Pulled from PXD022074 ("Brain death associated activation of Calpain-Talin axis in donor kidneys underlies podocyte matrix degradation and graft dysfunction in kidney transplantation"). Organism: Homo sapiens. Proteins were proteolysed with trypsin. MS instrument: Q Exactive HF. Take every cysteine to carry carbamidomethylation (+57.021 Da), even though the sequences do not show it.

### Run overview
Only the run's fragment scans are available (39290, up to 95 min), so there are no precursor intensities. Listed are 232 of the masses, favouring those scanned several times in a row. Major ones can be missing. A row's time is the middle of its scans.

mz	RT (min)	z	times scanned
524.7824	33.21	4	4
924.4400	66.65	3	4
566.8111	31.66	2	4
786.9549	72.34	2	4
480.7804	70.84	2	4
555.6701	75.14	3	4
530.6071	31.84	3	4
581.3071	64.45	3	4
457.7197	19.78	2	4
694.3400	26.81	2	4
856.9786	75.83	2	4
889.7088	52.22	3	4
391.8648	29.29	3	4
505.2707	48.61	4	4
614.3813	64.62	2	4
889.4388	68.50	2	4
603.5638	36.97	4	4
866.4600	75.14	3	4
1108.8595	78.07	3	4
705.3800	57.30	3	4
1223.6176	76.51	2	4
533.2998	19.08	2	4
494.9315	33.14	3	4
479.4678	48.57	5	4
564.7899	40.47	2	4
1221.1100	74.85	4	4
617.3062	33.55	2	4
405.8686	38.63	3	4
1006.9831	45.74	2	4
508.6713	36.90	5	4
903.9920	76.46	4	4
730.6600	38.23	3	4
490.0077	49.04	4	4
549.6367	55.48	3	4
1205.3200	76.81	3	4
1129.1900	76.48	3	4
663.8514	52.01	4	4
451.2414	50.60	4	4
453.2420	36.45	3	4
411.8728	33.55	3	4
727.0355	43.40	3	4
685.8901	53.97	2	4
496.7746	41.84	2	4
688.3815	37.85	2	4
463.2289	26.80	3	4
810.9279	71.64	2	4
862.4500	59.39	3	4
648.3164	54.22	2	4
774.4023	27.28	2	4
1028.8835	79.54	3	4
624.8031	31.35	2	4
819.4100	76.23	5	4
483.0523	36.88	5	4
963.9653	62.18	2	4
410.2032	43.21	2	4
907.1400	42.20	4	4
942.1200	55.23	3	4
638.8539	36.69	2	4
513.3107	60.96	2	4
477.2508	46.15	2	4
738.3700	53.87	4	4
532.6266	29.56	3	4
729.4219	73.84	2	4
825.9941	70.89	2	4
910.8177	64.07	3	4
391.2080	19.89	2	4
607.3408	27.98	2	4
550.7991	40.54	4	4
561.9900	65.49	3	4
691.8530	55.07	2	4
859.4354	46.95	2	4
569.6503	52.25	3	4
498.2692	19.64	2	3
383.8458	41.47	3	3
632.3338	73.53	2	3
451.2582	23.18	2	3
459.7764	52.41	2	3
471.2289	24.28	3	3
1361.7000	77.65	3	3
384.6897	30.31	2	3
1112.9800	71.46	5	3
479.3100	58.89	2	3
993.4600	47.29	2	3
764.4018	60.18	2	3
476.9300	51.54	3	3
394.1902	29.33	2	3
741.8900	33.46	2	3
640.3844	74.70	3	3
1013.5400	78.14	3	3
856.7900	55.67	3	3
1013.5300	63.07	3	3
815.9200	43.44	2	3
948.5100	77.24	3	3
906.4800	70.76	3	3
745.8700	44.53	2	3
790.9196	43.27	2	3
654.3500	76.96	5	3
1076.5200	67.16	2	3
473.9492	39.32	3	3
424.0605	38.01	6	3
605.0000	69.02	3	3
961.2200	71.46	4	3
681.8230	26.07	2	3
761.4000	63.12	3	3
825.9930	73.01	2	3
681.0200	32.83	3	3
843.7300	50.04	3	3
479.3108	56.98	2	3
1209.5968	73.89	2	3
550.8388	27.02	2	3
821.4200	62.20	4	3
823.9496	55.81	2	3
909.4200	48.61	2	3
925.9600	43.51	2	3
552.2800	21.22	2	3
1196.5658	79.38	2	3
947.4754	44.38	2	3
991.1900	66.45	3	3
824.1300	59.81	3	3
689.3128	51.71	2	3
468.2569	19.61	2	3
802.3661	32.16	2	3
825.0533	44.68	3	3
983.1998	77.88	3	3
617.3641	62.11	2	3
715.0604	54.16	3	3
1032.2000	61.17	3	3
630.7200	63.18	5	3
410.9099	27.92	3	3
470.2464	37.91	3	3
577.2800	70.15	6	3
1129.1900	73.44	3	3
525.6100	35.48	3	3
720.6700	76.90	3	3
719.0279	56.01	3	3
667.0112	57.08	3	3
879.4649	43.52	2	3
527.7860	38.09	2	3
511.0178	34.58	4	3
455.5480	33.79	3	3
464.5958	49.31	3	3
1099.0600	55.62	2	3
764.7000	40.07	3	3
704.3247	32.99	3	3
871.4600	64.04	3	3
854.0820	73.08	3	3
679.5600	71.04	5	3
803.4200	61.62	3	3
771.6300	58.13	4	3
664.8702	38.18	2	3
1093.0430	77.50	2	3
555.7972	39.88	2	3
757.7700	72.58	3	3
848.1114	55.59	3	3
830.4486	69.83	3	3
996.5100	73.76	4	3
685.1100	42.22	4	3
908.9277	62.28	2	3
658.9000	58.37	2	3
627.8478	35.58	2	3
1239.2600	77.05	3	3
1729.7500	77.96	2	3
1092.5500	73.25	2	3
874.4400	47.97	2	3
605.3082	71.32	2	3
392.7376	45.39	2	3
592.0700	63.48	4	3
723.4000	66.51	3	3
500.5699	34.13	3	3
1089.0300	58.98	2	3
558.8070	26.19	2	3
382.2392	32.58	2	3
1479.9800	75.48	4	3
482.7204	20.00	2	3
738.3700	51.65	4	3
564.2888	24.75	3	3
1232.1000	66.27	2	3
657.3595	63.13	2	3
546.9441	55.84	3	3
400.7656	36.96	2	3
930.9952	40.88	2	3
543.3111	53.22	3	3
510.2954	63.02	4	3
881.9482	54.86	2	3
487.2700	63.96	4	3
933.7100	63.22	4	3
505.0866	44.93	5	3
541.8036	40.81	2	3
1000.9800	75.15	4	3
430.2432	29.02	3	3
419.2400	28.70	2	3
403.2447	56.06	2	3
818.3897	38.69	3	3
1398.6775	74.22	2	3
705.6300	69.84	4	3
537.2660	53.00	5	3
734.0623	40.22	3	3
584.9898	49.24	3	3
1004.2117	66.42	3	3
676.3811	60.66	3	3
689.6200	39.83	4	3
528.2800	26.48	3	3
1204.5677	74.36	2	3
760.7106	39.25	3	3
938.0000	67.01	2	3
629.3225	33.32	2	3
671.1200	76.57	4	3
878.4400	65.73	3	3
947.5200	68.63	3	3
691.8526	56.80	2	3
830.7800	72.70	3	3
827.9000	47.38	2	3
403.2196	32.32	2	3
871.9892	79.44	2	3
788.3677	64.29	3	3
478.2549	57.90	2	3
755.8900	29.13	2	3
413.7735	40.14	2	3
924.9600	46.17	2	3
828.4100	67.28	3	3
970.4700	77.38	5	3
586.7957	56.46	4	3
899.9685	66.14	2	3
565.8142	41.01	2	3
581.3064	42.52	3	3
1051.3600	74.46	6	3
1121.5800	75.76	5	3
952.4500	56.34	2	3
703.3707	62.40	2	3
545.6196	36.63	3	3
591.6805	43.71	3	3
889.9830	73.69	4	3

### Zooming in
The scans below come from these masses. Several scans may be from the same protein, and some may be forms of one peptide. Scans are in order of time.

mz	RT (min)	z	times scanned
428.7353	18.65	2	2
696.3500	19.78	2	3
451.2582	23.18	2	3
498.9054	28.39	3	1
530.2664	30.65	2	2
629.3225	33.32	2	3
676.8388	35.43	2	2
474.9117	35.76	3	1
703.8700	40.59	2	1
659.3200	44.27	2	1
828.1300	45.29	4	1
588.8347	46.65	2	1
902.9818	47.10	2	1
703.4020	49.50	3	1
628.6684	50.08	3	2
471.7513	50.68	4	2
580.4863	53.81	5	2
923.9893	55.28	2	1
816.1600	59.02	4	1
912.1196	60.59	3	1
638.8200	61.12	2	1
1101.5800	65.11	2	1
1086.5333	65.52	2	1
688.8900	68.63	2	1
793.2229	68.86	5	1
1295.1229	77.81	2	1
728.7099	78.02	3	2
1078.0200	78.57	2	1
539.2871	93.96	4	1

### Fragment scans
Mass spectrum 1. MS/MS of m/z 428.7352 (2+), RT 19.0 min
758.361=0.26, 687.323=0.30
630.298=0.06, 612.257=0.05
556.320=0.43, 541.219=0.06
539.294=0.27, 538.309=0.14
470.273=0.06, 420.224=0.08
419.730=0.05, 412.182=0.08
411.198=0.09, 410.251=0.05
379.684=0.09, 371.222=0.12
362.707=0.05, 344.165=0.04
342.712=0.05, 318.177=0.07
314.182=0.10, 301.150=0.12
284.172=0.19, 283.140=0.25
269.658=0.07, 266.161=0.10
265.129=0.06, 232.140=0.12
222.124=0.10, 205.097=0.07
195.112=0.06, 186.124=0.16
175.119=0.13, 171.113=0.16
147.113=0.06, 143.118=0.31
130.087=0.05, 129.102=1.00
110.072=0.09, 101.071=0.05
Peak identities: 175.119 -> y1, 232.140 -> y2, 556.320 -> y5, 342.712 -> y6^2+, 371.222 -> y7^2+, 301.150 -> b3, 314.182 -> y3-NH3, 410.251 -> y4-H2O, 539.294 -> y5-NH3, 362.707 -> y7-NH3^2+, 283.140 -> b3-H2O, 411.198 -> b4-H2O, 412.182 -> b4-NH3, 419.730 -> prec-H2O^2+, 420.224 -> prec-NH3^2+, 101.071 -> imm Q
Candidate: DGKQPVGR (0.99)
Protein: Aflatoxin B1 aldehyde reductase member 2 (AKR7A2, O43488) (or a close relative)
Likely co-fragmented peptide: VAGCSVHK/2 at m/z 429.22, with 147.113 -> y1, 171.113 -> b2, 284.172 -> y2, 470.273 -> y4, 630.298 -> y5, 687.323 -> y6, 758.361 -> y7

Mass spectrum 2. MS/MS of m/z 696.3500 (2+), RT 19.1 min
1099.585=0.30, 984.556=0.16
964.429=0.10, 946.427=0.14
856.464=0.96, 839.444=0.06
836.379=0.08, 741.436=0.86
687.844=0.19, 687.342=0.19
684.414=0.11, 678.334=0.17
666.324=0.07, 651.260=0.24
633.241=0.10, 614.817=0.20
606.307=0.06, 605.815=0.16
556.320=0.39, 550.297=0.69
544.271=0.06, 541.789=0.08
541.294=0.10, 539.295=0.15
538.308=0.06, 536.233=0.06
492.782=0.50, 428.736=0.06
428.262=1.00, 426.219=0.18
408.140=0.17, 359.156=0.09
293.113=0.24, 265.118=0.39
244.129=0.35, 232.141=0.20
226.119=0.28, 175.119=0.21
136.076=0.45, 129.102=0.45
Relative to scan 1, the neutral mass is about 535.23 Da heavier. Recurring here: that scan's y1, y2 and y5. Moved by the same mass: that scan's b3 to 836.379 (b7 here).
Peak identities: 175.119 -> y1, 232.141 -> y2, 428.262 -> y4, 556.320 -> y5, 684.414 -> y6, 741.436 -> y7, 856.464 -> y8, 428.736 -> y8^2+, 984.556 -> y9, 492.782 -> y9^2+, 1099.585 -> y10, 550.297 -> y10^2+, 614.817 -> y11^2+, 293.113 -> b2, 408.140 -> b3, 536.233 -> b4, 651.260 -> b5, 836.379 -> b7, 964.429 -> b8, 539.295 -> y5-NH3, 839.444 -> y8-NH3, 541.294 -> y10-H2O^2+, 605.815 -> y11-H2O^2+, 606.307 -> y11-NH3^2+, 946.427 -> b8-H2O, 265.118 -> a2, 687.342 -> prec-H2O^2+, 226.119 -> internal-QP, 244.129 -> internal-DK, 359.156 -> internal-DKD, 136.076 -> imm Y, 687.844 -> prec-H2O^2+ isotope
Candidate: YEDKDGKQPVGR (0.99)
Protein: Aflatoxin B1 aldehyde reductase member 2 (AKR7A2, O43488) (or a close relative)

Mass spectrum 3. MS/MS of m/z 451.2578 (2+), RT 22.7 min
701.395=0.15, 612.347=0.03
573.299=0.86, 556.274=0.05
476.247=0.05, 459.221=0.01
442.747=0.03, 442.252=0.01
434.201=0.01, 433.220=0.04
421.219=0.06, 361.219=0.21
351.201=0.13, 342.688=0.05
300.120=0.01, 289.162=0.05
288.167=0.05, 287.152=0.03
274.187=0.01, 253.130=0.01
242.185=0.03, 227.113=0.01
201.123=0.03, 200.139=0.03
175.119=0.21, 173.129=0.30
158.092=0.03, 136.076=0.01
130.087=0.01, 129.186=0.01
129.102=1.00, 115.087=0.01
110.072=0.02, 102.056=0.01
Peak identities: 175.119 -> y1, 274.187 -> y2, 361.219 -> y3, 476.247 -> y4, 573.299 -> y5, 287.152 -> y5^2+, 701.395 -> y6, 351.201 -> y6^2+, 201.123 -> b2, 158.092 -> y1-NH3, 459.221 -> y4-NH3, 556.274 -> y5-NH3, 342.688 -> y6-NH3^2+, 173.129 -> a2, 442.252 -> prec-H2O^2+, 442.747 -> prec-NH3^2+, 242.185 -> internal-LK, 300.120 -> internal-PDS
Candidate: SLKPDSVR (0.99)
Protein: Aflatoxin B1 aldehyde reductase member 2 (AKR7A2, O43488) (or a close relative)

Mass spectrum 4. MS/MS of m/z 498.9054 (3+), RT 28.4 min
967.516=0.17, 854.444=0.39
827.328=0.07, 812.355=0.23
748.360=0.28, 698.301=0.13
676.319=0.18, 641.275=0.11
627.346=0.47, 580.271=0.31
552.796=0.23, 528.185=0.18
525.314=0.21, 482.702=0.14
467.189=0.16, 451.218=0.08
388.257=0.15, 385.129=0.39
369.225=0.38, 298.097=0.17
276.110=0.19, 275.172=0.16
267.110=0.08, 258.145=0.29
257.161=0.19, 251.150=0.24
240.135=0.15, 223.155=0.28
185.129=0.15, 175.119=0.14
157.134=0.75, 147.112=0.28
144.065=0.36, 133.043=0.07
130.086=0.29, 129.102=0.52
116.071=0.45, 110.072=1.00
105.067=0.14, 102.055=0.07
Peak identities: 147.112 -> y1, 275.172 -> y2, 388.257 -> y3, 525.314 -> y4, 854.444 -> y7, 967.516 -> y8, 552.796 -> y9^2+, 676.319 -> y11^2+, 451.218 -> y11^3+, 144.065 -> b1, 528.185 -> b4, 641.275 -> b5, 129.102 -> y1-H2O, 130.086 -> y1-NH3, 257.161 -> y2-H2O, 258.145 -> y2-NH3, 116.071 -> a1, 157.134 -> internal-IA-CO, 185.129 -> internal-IA, 223.155 -> internal-HI-CO, 251.150 -> internal-HI, 267.110 -> internal-EH, 298.097 -> internal-CH, 385.129 -> internal-SCH, 467.189 -> internal-AEEH, 102.055 -> imm E, 110.072 -> imm H, 133.043 -> imm C(cam)
Candidate: (+42.01)-TSCHIAEEHIQK (0.99)
Protein: Aspartoacylase (ASPA, P45381)

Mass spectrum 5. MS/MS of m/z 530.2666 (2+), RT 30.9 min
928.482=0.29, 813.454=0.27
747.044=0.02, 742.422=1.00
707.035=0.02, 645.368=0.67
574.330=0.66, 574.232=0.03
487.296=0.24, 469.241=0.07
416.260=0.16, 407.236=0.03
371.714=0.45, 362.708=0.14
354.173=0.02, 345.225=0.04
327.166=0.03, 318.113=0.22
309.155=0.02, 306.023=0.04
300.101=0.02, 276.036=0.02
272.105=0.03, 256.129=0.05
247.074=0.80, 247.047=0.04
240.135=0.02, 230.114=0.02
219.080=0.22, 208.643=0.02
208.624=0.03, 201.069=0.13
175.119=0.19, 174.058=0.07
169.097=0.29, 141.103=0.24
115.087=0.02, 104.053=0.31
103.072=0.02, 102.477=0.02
Peak identities: 175.119 -> y1, 345.225 -> y3, 416.260 -> y4, 487.296 -> y5, 574.330 -> y6, 645.368 -> y7, 742.422 -> y8, 371.714 -> y8^2+, 813.454 -> y9, 407.236 -> y9^2+, 928.482 -> y10, 247.074 -> b2, 318.113 -> b3, 362.708 -> y8-H2O^2+, 300.101 -> b3-H2O, 219.080 -> a2, 141.103 -> internal-AP-CO, 169.097 -> internal-AP, 230.114 -> internal-ASA, 240.135 -> internal-APA, 256.129 -> internal-PAS, 327.166 -> internal-APAS, 469.241 -> internal-PASAAA, 104.053 -> imm M
Candidate: MDAPASAAAVR (0.99)
Protein: Aflatoxin B1 aldehyde reductase member 2 (AKR7A2, O43488)

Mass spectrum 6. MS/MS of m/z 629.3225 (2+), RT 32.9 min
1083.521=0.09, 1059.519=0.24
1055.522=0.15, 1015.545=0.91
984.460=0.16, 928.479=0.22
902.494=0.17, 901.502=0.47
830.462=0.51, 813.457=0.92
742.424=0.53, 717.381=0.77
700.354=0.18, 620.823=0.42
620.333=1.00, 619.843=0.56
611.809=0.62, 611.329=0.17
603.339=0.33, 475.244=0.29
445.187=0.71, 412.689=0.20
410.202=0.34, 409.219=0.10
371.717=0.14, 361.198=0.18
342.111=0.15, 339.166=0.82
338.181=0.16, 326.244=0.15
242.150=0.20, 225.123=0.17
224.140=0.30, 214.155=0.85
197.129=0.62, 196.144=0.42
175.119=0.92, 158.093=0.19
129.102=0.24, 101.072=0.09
Compared with scan 5, the neutral mass is about 198.11 Da heavier. The peaks in common include scan 5's y1, y8, y8^2+, y9 and y10. Moved by the same mass: that scan's b2 to 445.187 (b3 here).
Peak identities: 175.119 -> y1, 742.424 -> y8, 371.717 -> y8^2+, 813.457 -> y9, 928.479 -> y10, 1059.519 -> y11, 445.187 -> b3, 984.460 -> b10, 1083.521 -> b11, 158.093 -> y1-NH3, 412.689 -> b8-H2O^2+, 242.150 -> internal-AAV
Candidate: (+42.01)-RMDAPASAAAVR (0.90)
Protein: Aflatoxin B1 aldehyde reductase member 2 (AKR7A2, O43488)

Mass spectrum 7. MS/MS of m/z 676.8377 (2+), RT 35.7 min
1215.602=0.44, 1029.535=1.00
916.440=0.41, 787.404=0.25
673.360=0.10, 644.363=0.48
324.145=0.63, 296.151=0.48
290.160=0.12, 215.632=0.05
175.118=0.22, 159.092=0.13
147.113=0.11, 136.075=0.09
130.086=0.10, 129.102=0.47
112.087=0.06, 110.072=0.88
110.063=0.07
Peak identities: 175.118 -> y1, 673.360 -> y6, 787.404 -> y7, 916.440 -> y8, 1029.535 -> y9, 1215.602 -> y10, 324.145 -> b2, 296.151 -> a2, 110.072 -> imm H, 112.087 -> imm R-NH3, 159.092 -> imm W
Candidate: HWLENGAEIQR (0.99)
Protein: Aspartoacylase (ASPA, P45381)

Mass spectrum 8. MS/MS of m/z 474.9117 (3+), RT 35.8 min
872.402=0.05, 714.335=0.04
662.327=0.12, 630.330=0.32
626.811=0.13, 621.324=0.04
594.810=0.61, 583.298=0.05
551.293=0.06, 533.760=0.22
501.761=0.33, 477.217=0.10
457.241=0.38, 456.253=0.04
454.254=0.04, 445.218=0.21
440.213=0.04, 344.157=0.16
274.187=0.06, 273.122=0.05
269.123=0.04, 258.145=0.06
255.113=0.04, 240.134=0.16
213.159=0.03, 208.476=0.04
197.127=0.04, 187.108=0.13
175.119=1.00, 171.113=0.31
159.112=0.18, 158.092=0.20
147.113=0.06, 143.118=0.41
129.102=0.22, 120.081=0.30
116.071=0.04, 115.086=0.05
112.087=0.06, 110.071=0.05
Peak identities: 175.119 -> y1, 477.217 -> y8^2+, 533.760 -> y9^2+, 583.298 -> y10^2+, 626.811 -> y11^2+, 662.327 -> y12^2+, 171.113 -> b2, 258.145 -> b3, 158.092 -> y1-NH3, 445.218 -> y8-CH4SO^2+, 501.761 -> y9-CH4SO^2+, 551.293 -> y10-CH4SO^2+, 594.810 -> y11-CH4SO^2+, 630.330 -> y12-CH4SO^2+, 240.134 -> b3-H2O, 143.118 -> a2, 159.112 -> internal-SV-CO, 187.108 -> internal-SV, 213.159 -> internal-VL, 112.087 -> imm R-NH3
Candidate: VASVLGTMEM(+15.99)GRR (0.50); VASVLGTM(+15.99)EMGRR (0.50)
Protein: Aflatoxin B1 aldehyde reductase member 2 (AKR7A2, O43488)

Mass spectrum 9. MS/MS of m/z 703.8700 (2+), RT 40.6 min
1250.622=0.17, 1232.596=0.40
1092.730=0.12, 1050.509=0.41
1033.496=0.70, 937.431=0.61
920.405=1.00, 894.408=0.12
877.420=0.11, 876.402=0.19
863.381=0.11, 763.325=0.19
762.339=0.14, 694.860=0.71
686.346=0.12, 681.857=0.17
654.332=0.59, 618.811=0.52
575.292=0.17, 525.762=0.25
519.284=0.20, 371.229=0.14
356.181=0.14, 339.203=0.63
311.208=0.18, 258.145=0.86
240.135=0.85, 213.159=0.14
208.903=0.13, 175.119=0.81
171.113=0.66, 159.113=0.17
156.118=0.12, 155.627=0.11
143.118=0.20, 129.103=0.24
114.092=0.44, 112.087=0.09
Peak identities: 175.119 -> y1, 519.284 -> y4, 937.431 -> y8, 1050.509 -> y9, 525.762 -> y9^2+, 575.292 -> y10^2+, 618.811 -> y11^2+, 654.332 -> y12^2+, 171.113 -> b2, 258.145 -> b3, 1232.596 -> b12, 762.339 -> y6-NH3, 863.381 -> y7-NH3, 920.405 -> y8-NH3, 1033.496 -> y9-NH3, 240.135 -> b3-H2O, 339.203 -> b4-H2O, 143.118 -> a2, 694.860 -> prec-H2O^2+, 213.159 -> internal-VL, 371.229 -> internal-ASVL, 112.087 -> imm R-NH3
Candidate: VASVLGTMEMGRR (0.90)
Protein: Aflatoxin B1 aldehyde reductase member 2 (AKR7A2, O43488)

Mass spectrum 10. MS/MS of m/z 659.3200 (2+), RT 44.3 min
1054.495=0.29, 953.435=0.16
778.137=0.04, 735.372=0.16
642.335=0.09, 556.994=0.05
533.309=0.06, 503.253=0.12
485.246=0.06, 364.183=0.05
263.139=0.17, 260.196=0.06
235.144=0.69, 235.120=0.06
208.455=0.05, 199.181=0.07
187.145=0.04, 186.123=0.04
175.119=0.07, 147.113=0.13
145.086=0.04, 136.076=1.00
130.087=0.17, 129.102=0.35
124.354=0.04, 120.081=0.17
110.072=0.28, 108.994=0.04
Peak identities: no ion series assigned
Candidate: no reliable match

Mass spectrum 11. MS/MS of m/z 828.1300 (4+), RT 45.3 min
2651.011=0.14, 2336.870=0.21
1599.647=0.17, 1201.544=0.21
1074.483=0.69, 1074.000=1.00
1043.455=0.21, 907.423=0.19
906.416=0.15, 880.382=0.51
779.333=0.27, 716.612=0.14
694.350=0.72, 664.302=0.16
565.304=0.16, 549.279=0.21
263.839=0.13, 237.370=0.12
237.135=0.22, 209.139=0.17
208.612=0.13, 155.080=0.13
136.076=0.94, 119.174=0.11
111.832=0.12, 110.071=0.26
Peak identities: 549.279 -> y5, 664.302 -> y6, 779.333 -> y7, 880.382 -> y8, 1043.455 -> y9, 1074.000 -> y19^2+, 1201.544 -> y22^2+, 237.135 -> b2, 565.304 -> b5, 694.350 -> b6, 906.416 -> b8, 209.139 -> a2, 155.080 -> internal-PG, 110.071 -> imm H, 136.076 -> imm Y, 907.423 -> b8 isotope
Candidate: HVQSLEPDPGTPGSERTEALYYTDDTAMAR isolated at M+2 (0.90)
Protein: ADP-ribosylhydrolase ARH3 (ADPRS, Q9NX46)

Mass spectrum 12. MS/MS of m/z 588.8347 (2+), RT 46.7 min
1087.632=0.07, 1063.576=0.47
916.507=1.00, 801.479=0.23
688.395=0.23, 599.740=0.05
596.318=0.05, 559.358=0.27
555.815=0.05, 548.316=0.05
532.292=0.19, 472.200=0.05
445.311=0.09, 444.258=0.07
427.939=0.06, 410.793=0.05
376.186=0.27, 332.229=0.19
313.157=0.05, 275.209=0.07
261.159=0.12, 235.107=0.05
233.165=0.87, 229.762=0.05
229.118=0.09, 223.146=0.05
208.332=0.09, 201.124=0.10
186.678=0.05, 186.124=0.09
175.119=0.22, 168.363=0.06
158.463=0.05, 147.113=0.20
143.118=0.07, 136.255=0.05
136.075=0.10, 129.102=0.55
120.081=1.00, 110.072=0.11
Peak identities: 147.113 -> y1, 275.209 -> y2, 332.229 -> y3, 445.311 -> y4, 559.358 -> y5, 688.395 -> y6, 801.479 -> y7, 916.507 -> y8, 1063.576 -> y9, 532.292 -> y9^2+, 261.159 -> b2, 376.186 -> b3, 129.102 -> y1-H2O, 233.165 -> a2, 186.124 -> internal-GK, 201.124 -> internal-DL-CO, 229.118 -> internal-DL, 472.200 -> internal-DLEN, 120.081 -> imm F
Candidate: IFDLENLGKK (0.99)
Protein: Aspartoacylase (ASPA, P45381)

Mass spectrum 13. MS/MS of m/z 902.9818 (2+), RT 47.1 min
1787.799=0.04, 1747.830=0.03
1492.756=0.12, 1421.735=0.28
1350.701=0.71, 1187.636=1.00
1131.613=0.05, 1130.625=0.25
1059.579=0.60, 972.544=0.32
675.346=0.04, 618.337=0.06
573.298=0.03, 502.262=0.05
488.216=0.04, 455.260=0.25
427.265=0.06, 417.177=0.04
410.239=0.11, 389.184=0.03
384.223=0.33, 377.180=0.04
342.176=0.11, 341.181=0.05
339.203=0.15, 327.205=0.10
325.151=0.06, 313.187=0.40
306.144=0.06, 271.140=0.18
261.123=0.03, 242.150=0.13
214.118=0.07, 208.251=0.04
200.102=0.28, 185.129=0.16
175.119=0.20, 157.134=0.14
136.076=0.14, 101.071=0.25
Peak identities: 175.119 -> y1, 972.544 -> y10, 1059.579 -> y11, 1130.625 -> y12, 1187.636 -> y13, 1350.701 -> y14, 1421.735 -> y15, 185.129 -> b2, 313.187 -> b3, 384.223 -> b4, 455.260 -> b5, 675.346 -> b7, 157.134 -> a2, 427.265 -> a5, 200.102 -> internal-QA, 242.150 -> internal-LQ, 271.140 -> internal-QAA, 306.144 -> internal-AAY, 101.071 -> imm Q, 136.076 -> imm Y
Candidate: ALQAAYGASAPSVTSAALR (0.99)
Protein: Aflatoxin B1 aldehyde reductase member 2 (AKR7A2, O43488)

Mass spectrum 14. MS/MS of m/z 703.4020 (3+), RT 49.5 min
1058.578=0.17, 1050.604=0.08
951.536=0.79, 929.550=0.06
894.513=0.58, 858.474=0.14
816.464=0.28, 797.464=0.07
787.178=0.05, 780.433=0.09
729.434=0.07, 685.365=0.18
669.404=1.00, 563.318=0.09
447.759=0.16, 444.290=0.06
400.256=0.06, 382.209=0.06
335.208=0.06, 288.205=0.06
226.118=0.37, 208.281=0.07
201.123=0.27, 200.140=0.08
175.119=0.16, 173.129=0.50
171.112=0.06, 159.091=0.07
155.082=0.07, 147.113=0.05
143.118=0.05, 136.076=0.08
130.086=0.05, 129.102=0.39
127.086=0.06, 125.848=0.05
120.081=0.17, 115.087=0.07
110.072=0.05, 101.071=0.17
Peak identities: 175.119 -> y1, 288.205 -> y2, 444.290 -> y4, 669.404 -> y6, 335.208 -> y6^2+, 797.464 -> y7, 894.513 -> y8, 447.759 -> y8^2+, 951.536 -> y9, 1050.604 -> y10, 201.123 -> b2, 400.256 -> b4, 563.318 -> b5, 816.464 -> b8, 929.550 -> b9, 1058.578 -> b10, 780.433 -> y7-NH3, 173.129 -> a2, 127.086 -> internal-GP-CO, 143.118 -> internal-GI-CO, 155.082 -> internal-GP, 171.112 -> internal-GI, 200.140 -> internal-AK, 226.118 -> internal-PQ, 382.209 -> internal-VGPQ, 101.071 -> imm Q, 136.076 -> imm Y
Candidate: SIAKYPVGIEVGPQPQGVLR (0.99)
Protein: Aspartoacylase (ASPA, P45381)

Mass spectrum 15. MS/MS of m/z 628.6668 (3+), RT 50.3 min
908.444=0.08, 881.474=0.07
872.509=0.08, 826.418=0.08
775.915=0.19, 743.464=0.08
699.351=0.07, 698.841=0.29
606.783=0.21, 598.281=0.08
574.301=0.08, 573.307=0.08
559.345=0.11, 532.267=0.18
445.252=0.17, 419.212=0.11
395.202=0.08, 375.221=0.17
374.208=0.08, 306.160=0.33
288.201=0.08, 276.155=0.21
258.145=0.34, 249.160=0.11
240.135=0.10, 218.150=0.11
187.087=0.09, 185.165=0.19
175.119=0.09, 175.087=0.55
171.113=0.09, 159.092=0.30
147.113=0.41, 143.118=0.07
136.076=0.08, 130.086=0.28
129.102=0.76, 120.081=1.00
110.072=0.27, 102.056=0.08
Peak identities: 147.113 -> y1, 276.155 -> y2, 375.221 -> y3, 559.345 -> y5, 743.464 -> y7, 872.509 -> y8, 775.915 -> y13^2+, 606.783 -> b9^2+, 698.841 -> b11^2+, 129.102 -> y1-H2O, 130.086 -> y1-NH3, 258.145 -> y2-H2O, 306.160 -> a2, 395.202 -> internal-KEH, 102.056 -> imm E, 110.072 -> imm H, 120.081 -> imm F, 159.092 -> imm W
Candidate: FWKEHHFEAIALVEK (0.99)
Protein: Aflatoxin B1 aldehyde reductase member 2 (AKR7A2, O43488)

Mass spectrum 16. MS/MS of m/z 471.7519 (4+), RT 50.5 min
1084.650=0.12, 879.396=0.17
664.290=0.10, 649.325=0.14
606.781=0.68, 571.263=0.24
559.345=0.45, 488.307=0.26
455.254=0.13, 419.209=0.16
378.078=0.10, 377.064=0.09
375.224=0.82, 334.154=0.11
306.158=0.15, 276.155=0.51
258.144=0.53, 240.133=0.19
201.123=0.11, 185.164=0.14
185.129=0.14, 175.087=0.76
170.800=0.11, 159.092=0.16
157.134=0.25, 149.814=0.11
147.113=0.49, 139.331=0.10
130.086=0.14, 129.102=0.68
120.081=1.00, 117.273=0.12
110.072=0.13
Same neutral mass as scan 15, in a different charge state and at about the same time. Shared peaks include scan 15's b9^2+, y1, y2, y3 and y5.
Peak identities: 147.113 -> y1, 276.155 -> y2, 375.224 -> y3, 488.307 -> y4, 559.345 -> y5, 334.154 -> b2, 571.263 -> b8^2+, 606.781 -> b9^2+, 129.102 -> y1-H2O, 130.086 -> y1-NH3, 258.144 -> y2-H2O, 306.158 -> a2, 157.134 -> internal-AI-CO, 185.129 -> internal-AI, 110.072 -> imm H, 120.081 -> imm F, 159.092 -> imm W
Candidate: FWKEHHFEAIALVEK (0.99)
Protein: Aflatoxin B1 aldehyde reductase member 2 (AKR7A2, O43488)

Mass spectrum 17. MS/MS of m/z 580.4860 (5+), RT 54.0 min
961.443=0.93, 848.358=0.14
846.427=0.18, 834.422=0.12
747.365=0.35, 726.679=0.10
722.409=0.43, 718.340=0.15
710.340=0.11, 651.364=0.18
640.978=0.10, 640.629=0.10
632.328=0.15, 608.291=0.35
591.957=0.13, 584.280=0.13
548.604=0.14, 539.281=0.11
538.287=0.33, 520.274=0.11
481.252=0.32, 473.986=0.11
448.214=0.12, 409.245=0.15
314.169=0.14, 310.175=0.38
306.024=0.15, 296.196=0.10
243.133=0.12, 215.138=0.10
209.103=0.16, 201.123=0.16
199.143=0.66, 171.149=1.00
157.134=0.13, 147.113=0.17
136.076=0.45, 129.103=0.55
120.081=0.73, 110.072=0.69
Peak identities: 147.113 -> y1, 310.175 -> y2, 409.245 -> y3, 538.287 -> y4, 651.364 -> y5, 722.409 -> y6, 209.103 -> b2, 584.280 -> b5, 834.422 -> b7, 608.291 -> b15^3+, 129.103 -> y1-H2O, 520.274 -> y4-H2O, 215.138 -> internal-IE-CO, 243.133 -> internal-IE, 314.169 -> internal-AIE, 110.072 -> imm H, 120.081 -> imm F, 136.076 -> imm Y
Candidate: HALDFIHHFNEGKEFPPCAIEVYK (0.90)
Protein: Aspartoacylase (ASPA, P45381)

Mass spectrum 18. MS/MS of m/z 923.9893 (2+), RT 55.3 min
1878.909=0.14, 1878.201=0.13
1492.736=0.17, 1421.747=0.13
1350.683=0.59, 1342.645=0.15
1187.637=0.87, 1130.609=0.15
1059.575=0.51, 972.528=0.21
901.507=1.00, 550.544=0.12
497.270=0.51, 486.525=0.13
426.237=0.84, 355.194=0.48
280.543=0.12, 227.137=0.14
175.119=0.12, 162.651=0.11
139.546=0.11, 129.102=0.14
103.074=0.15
Relative to scan 13, this peptide measures about 42.01 Da heavier. Recurring here: that scan's y1, y11, y12, y13, y14 and y15. Moved by the same mass: scan 13's b2 to 227.137, b3 to 355.194, b4 to 426.237, b5 to 497.270.
Peak identities: 175.119 -> y1, 901.507 -> y9, 1059.575 -> y11, 1130.609 -> y12, 1187.637 -> y13, 1350.683 -> y14, 1421.747 -> y15, 227.137 -> b2, 355.194 -> b3, 426.237 -> b4, 497.270 -> b5
Candidate: (+42.01)-ALQAAYGASAPSVTSAALR (0.85); something else (0.15)
Protein: Aflatoxin B1 aldehyde reductase member 2 (AKR7A2, O43488)

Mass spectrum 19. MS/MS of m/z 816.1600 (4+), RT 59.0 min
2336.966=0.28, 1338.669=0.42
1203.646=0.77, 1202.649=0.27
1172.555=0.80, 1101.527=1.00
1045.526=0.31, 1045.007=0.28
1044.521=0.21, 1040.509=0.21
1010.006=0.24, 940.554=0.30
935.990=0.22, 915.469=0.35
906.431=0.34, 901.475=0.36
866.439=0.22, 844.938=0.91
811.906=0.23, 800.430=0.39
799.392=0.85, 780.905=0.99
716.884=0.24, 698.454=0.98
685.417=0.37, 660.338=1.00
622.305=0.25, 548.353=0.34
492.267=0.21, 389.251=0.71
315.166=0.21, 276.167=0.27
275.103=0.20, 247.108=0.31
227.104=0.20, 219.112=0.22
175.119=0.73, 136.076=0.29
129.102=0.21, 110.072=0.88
Peak identities: no ion series assigned
Candidate: not identified

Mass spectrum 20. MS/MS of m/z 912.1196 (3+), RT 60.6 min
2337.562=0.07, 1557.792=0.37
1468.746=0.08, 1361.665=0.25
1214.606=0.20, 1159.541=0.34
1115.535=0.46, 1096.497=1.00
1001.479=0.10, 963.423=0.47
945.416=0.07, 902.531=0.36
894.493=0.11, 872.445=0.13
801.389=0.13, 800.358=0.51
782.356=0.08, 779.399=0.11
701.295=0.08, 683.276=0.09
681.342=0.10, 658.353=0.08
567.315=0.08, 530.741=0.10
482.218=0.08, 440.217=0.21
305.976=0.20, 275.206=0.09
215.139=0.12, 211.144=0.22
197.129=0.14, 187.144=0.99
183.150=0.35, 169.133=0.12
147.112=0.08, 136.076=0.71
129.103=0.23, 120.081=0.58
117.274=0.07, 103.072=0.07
Peak identities: 147.112 -> y1, 275.206 -> y2, 567.315 -> y4, 872.445 -> y7, 1001.479 -> y8, 1115.535 -> y9, 1214.606 -> y10, 1361.665 -> y11, 681.342 -> y11^2+, 1557.792 -> y13, 779.399 -> y13^2+, 215.139 -> b2, 129.103 -> y1-H2O, 197.129 -> b2-H2O, 1159.541 -> b11-H2O, 187.144 -> a2, 183.150 -> internal-IP-CO, 211.144 -> internal-IP, 440.217 -> internal-PLGGD, 120.081 -> imm F, 136.076 -> imm Y
Candidate: TIPLGGDCTVYPVFVNEAAYYEKK (0.90)
Protein: Aspartoacylase (ASPA, P45381)

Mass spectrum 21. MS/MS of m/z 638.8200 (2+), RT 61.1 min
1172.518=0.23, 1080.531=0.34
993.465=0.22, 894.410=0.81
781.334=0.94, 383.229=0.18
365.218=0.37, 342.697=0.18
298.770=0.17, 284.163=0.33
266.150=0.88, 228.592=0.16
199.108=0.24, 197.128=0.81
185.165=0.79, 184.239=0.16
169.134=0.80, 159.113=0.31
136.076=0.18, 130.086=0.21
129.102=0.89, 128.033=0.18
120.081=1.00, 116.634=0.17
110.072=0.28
Peak identities: 781.334 -> y7, 894.410 -> y8, 1080.531 -> y10, 197.128 -> b2, 284.163 -> b3, 383.229 -> b4, 266.150 -> b3-H2O, 365.218 -> b4-H2O, 169.134 -> a2
Candidate: (+26.02)-VASVLGTMEMGR (0.35); something else (0.65)
Protein: Aflatoxin B1 aldehyde reductase member 2 (AKR7A2, O43488), if the peptide is right

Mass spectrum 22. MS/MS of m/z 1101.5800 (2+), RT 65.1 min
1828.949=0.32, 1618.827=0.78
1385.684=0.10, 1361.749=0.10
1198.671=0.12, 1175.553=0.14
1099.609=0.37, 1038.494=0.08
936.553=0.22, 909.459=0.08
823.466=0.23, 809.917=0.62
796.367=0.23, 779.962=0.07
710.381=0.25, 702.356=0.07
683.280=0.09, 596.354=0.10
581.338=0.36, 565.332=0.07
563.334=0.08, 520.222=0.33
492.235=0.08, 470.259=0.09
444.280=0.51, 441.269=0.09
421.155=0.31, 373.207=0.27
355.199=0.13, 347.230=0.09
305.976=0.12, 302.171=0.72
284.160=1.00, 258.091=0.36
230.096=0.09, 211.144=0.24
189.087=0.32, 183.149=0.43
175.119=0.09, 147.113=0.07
Peak identities: 147.113 -> y1, 347.230 -> y3, 444.280 -> y4, 581.338 -> y5, 710.381 -> y6, 823.466 -> y7, 936.553 -> y8, 1099.609 -> y9, 1198.671 -> y10, 1361.749 -> y11, 1618.827 -> y13, 809.917 -> y13^2+, 1828.949 -> y15, 189.087 -> b2, 302.171 -> b3, 373.207 -> b4, 470.259 -> b5, 563.334 -> y5-H2O, 284.160 -> b3-H2O, 355.199 -> b4-H2O, 565.332 -> b6-H2O, 183.149 -> internal-PL-CO, 211.144 -> internal-PL, 230.096 -> internal-PC-CO, 258.091 -> internal-PC, 421.155 -> internal-PCY, 520.222 -> internal-PCYV, 796.367 -> internal-PCYVYL
Candidate: TSLAPLPCYVYLIEHPSLK isolated at M+1 (0.99)
Protein: Aspartoacylase (ASPA, P45381)

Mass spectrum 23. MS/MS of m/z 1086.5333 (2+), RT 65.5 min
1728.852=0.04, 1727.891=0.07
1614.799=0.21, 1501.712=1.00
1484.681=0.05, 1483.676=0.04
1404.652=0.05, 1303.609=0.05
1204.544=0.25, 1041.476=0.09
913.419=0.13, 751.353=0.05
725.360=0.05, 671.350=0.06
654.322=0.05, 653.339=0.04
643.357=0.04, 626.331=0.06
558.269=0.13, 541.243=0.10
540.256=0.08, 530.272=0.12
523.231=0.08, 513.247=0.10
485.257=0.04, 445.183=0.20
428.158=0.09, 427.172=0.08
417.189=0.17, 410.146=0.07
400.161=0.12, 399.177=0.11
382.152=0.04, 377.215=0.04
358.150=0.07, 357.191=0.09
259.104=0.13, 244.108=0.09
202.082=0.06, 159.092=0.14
Peak identities: 377.215 -> y3, 725.360 -> y6, 913.419 -> y8, 1041.476 -> y9, 1204.544 -> y10, 1303.609 -> y11, 1404.652 -> y12, 1501.712 -> y13, 751.353 -> y13^2+, 1614.799 -> y14, 1727.891 -> y15, 202.082 -> b2, 259.104 -> b3, 445.183 -> b4, 558.269 -> b5, 671.350 -> b6, 1484.681 -> y13-NH3, 427.172 -> b4-H2O, 428.158 -> b4-NH3, 540.256 -> b5-H2O, 541.243 -> b5-NH3, 653.339 -> b6-H2O, 654.322 -> b6-NH3, 417.189 -> a4, 530.272 -> a5, 643.357 -> a6, 244.108 -> internal-GW, 357.191 -> internal-GWI, 358.150 -> internal-NGW, 159.092 -> imm W
Candidate: SNGWILPTVYQGMYNATTR (0.99)
Protein: Aflatoxin B1 aldehyde reductase member 2 (AKR7A2, O43488)

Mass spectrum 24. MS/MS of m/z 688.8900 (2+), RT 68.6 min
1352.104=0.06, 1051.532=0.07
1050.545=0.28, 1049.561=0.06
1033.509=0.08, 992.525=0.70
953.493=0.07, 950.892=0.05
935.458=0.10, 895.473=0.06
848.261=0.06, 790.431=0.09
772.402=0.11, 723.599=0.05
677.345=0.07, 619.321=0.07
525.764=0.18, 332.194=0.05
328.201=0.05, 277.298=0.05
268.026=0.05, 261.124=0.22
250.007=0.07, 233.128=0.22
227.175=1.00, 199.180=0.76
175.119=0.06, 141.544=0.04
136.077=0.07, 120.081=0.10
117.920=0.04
Peak identities: no ion series assigned
Candidate: not identified

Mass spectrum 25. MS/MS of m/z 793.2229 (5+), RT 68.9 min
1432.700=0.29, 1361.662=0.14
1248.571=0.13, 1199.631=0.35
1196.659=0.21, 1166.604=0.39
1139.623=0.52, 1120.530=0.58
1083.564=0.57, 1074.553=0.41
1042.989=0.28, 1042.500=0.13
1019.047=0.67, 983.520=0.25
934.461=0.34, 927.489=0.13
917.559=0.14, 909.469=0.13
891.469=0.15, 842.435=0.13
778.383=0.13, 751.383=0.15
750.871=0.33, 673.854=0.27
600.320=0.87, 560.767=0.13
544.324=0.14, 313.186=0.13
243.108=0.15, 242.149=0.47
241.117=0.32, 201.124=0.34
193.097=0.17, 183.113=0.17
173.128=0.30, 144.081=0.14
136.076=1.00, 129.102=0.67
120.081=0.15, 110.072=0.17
Peak identities: 544.324 -> y4, 934.461 -> y8, 1120.530 -> y10, 560.767 -> y10^2+, 1248.571 -> y11, 1361.662 -> y12, 1432.700 -> y13, 891.469 -> y16^2+, 983.520 -> y18^2+, 1019.047 -> y19^2+, 1139.623 -> y21^2+, 201.124 -> b2, 909.469 -> b9, 1166.604 -> b12, 750.871 -> b15^2+, 129.102 -> y1-H2O, 1074.553 -> y20-NH3^2+, 183.113 -> b2-H2O, 173.128 -> a2, 242.149 -> internal-QL, 243.108 -> internal-NGA, 313.186 -> internal-AQL, 110.072 -> imm H, 120.081 -> imm F, 136.076 -> imm Y
Candidate: LSAQLTHASSLGYNGAILQALAVHLALQGESSSEHFLK (0.90)
Protein: ADP-ribosylhydrolase ARH3 (ADPRS, Q9NX46)

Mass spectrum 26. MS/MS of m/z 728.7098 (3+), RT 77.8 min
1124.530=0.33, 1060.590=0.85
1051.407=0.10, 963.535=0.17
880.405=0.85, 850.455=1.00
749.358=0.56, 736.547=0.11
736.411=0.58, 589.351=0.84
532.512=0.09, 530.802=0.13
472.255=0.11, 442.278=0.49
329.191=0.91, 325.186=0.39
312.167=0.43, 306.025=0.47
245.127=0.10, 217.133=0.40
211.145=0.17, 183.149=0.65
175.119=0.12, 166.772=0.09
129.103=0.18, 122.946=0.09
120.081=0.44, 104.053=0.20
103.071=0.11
Peak identities: 175.119 -> y1, 329.191 -> y3, 442.278 -> y4, 589.351 -> y5, 736.411 -> y6, 850.455 -> y7, 963.535 -> y8, 1060.590 -> y9, 530.802 -> y9^2+, 749.358 -> b6, 880.405 -> b7, 1124.530 -> b9, 312.167 -> y3-NH3, 183.149 -> internal-PL-CO, 211.145 -> internal-PL, 217.133 -> internal-PF-CO, 245.127 -> internal-PF, 325.186 -> internal-PLN, 472.255 -> internal-FPLN, 104.053 -> imm M, 120.081 -> imm F
Candidate: KWYAEAMPFPLNFFLPGR (0.99)
Protein: Metaxin-1 (MTX1, Q13505)

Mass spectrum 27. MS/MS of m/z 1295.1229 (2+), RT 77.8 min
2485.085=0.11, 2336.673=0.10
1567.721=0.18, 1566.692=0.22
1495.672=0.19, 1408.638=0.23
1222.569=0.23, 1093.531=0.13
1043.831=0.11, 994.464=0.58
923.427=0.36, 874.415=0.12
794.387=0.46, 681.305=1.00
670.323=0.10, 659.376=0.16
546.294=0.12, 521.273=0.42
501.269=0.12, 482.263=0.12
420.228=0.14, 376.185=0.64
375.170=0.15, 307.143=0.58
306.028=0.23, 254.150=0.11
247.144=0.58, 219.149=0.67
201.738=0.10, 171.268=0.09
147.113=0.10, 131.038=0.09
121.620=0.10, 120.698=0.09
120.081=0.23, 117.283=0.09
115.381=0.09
Peak identities: 147.113 -> y1, 307.143 -> y2, 420.228 -> y3, 521.273 -> y4, 681.305 -> y5, 794.387 -> y6, 923.427 -> y7, 994.464 -> y8, 1093.531 -> y9, 1222.569 -> y10, 1408.638 -> y11, 1495.672 -> y12, 247.144 -> b2, 376.185 -> b3, 546.294 -> b5, 659.376 -> b6, 219.149 -> a2, 375.170 -> internal-ICT, 120.081 -> imm F
Candidate: FVELGLSNYASWEVAEICTLCK (0.99)
Protein: Aflatoxin B1 aldehyde reductase member 2 (AKR7A2, O43488)

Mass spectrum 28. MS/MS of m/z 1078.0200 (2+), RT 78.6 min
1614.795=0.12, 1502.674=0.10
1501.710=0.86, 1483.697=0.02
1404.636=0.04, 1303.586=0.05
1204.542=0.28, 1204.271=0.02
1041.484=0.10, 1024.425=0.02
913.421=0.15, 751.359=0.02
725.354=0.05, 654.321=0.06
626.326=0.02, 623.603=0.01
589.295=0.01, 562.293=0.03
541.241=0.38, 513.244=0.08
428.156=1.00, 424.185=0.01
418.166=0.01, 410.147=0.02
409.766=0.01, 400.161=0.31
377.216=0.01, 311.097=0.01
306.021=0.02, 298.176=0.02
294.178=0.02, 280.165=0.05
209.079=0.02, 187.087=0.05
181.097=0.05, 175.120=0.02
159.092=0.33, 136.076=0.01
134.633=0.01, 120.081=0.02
Compared with scan 23, the neutral mass is about 17.03 Da lighter. Shared peaks include that scan's y3, y6, y8, y9, y10, y13, y13^2+ and y14. Shifted by that mass: that scan's b4 to 428.156, b5 to 541.241, b6 to 654.321.
Peak identities: 175.120 -> y1, 377.216 -> y3, 562.293 -> y5, 725.354 -> y6, 913.421 -> y8, 1041.484 -> y9, 1204.542 -> y10, 1501.710 -> y13, 751.359 -> y13^2+, 1614.795 -> y14, 428.156 -> b4, 541.241 -> b5, 654.321 -> b6, 1483.697 -> y13-H2O, 410.147 -> b4-H2O, 400.161 -> a4, 513.244 -> a5, 626.326 -> a6, 280.165 -> internal-PTV-H2O, 298.176 -> internal-PTV, 589.295 -> internal-PTVYQ, 136.076 -> imm Y, 159.092 -> imm W
Candidate: SN(-17.03)GWILPTVYQGMYNATTR (0.70); something else (0.30)
Protein: Aflatoxin B1 aldehyde reductase member 2 (AKR7A2, O43488), if the peptide is right

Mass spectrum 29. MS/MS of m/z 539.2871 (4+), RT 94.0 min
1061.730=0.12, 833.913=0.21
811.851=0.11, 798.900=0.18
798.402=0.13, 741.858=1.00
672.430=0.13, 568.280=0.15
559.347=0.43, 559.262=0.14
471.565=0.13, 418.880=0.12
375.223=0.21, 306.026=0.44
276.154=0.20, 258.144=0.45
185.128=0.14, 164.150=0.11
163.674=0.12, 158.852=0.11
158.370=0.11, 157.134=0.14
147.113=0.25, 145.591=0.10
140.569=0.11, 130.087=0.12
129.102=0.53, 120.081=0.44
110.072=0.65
Compared with scan 15, this peptide measures about 270.14 Da heavier. Shared peaks include scan 15's y1, y2, y3 and y5. Shifted by that mass, divided by the ion's charge: scan 15's b9^2+ to 741.858 (b11^2+ here), b11^2+ to 833.913 (b13^2+ here).
Peak identities: 147.113 -> y1, 276.154 -> y2, 375.223 -> y3, 559.347 -> y5, 672.430 -> y6, 568.280 -> b8^2+, 741.858 -> b11^2+, 798.402 -> b12^2+, 833.913 -> b13^2+, 129.102 -> y1-H2O, 130.087 -> y1-NH3, 258.144 -> y2-H2O, 157.134 -> internal-AI-CO, 185.128 -> internal-AI, 110.072 -> imm H, 120.081 -> imm F, 798.900 -> b12^2+ isotope
Candidate: NRFWKEHHFEAIALVEK (0.90)
Protein: Aflatoxin B1 aldehyde reductase member 2 (AKR7A2, O43488)

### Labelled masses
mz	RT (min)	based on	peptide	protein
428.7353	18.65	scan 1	DGKQPVGR	AKR7A2 (or a close relative)
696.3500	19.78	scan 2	YEDKDGKQPVGR	AKR7A2 (or a close relative)
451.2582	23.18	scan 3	SLKPDSVR	AKR7A2 (or a close relative)
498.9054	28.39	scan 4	(+42.01)-TSCHIAEEHIQK	ASPA
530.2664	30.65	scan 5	MDAPASAAAVR	AKR7A2
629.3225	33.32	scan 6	(+42.01)-RMDAPASAAAVR	AKR7A2
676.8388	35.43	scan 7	HWLENGAEIQR	ASPA
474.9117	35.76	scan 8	VASVLGTMEM(+15.99)GRR (site uncertain)	AKR7A2
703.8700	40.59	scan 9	VASVLGTMEMGRR	AKR7A2
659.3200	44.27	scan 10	no label	-
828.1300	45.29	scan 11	HVQSLEPDPGTPGSERTEALYYTDDTAMAR isolated at M+2	ADPRS
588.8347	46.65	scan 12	IFDLENLGKK	ASPA
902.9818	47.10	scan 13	ALQAAYGASAPSVTSAALR	AKR7A2
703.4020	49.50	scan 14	SIAKYPVGIEVGPQPQGVLR	ASPA
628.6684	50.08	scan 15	FWKEHHFEAIALVEK	AKR7A2
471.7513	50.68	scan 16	FWKEHHFEAIALVEK	AKR7A2
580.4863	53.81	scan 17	HALDFIHHFNEGKEFPPCAIEVYK	ASPA
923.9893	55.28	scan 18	(+42.01)-ALQAAYGASAPSVTSAALR	AKR7A2
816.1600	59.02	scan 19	no label	-
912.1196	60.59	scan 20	TIPLGGDCTVYPVFVNEAAYYEKK	ASPA
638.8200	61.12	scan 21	(+26.02)-VASVLGTMEMGR (only a guess)	AKR7A2, if the peptide is right
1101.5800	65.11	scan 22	TSLAPLPCYVYLIEHPSLK isolated at M+1	ASPA
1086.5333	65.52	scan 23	SNGWILPTVYQGMYNATTR	AKR7A2
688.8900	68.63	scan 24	no label	-
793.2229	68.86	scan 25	LSAQLTHASSLGYNGAILQALAVHLALQGESSSEHFLK	ADPRS
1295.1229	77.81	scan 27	FVELGLSNYASWEVAEICTLCK	AKR7A2
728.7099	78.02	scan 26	KWYAEAMPFPLNFFLPGR	MTX1
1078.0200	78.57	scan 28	SN(-17.03)GWILPTVYQGMYNATTR (uncertain)	AKR7A2, if the peptide is right
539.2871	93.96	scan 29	NRFWKEHHFEAIALVEK	AKR7A2

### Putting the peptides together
- Scans 1, 2, 3, 5, 6, 8, 9, 13, 15, 16, 18, 23, 27 and 29: 11 peptides of Aflatoxin B1 aldehyde reductase member 2 (AKR7A2, O43488). These scans cover residues 38-61, 113-120, 165-205, 239-250 and 262-297 of its 359 residues. 3 of the peptides could also come from a close relative. Scans 21 and 28 may belong here too.
- Scans 4, 7, 12, 14, 17, 20 and 22: 7 peptides of Aspartoacylase (ASPA, P45381). These scans cover residues 2-13, 33-43, 72-81, 145-163, 169-188, 201-224 and 269-292 of its 313 residues.
- Scans 11 and 25: 2 peptides of ADP-ribosylhydrolase ARH3 (ADPRS, Q9NX46). These scans cover residues 54-83 and 176-213 of its 363 residues.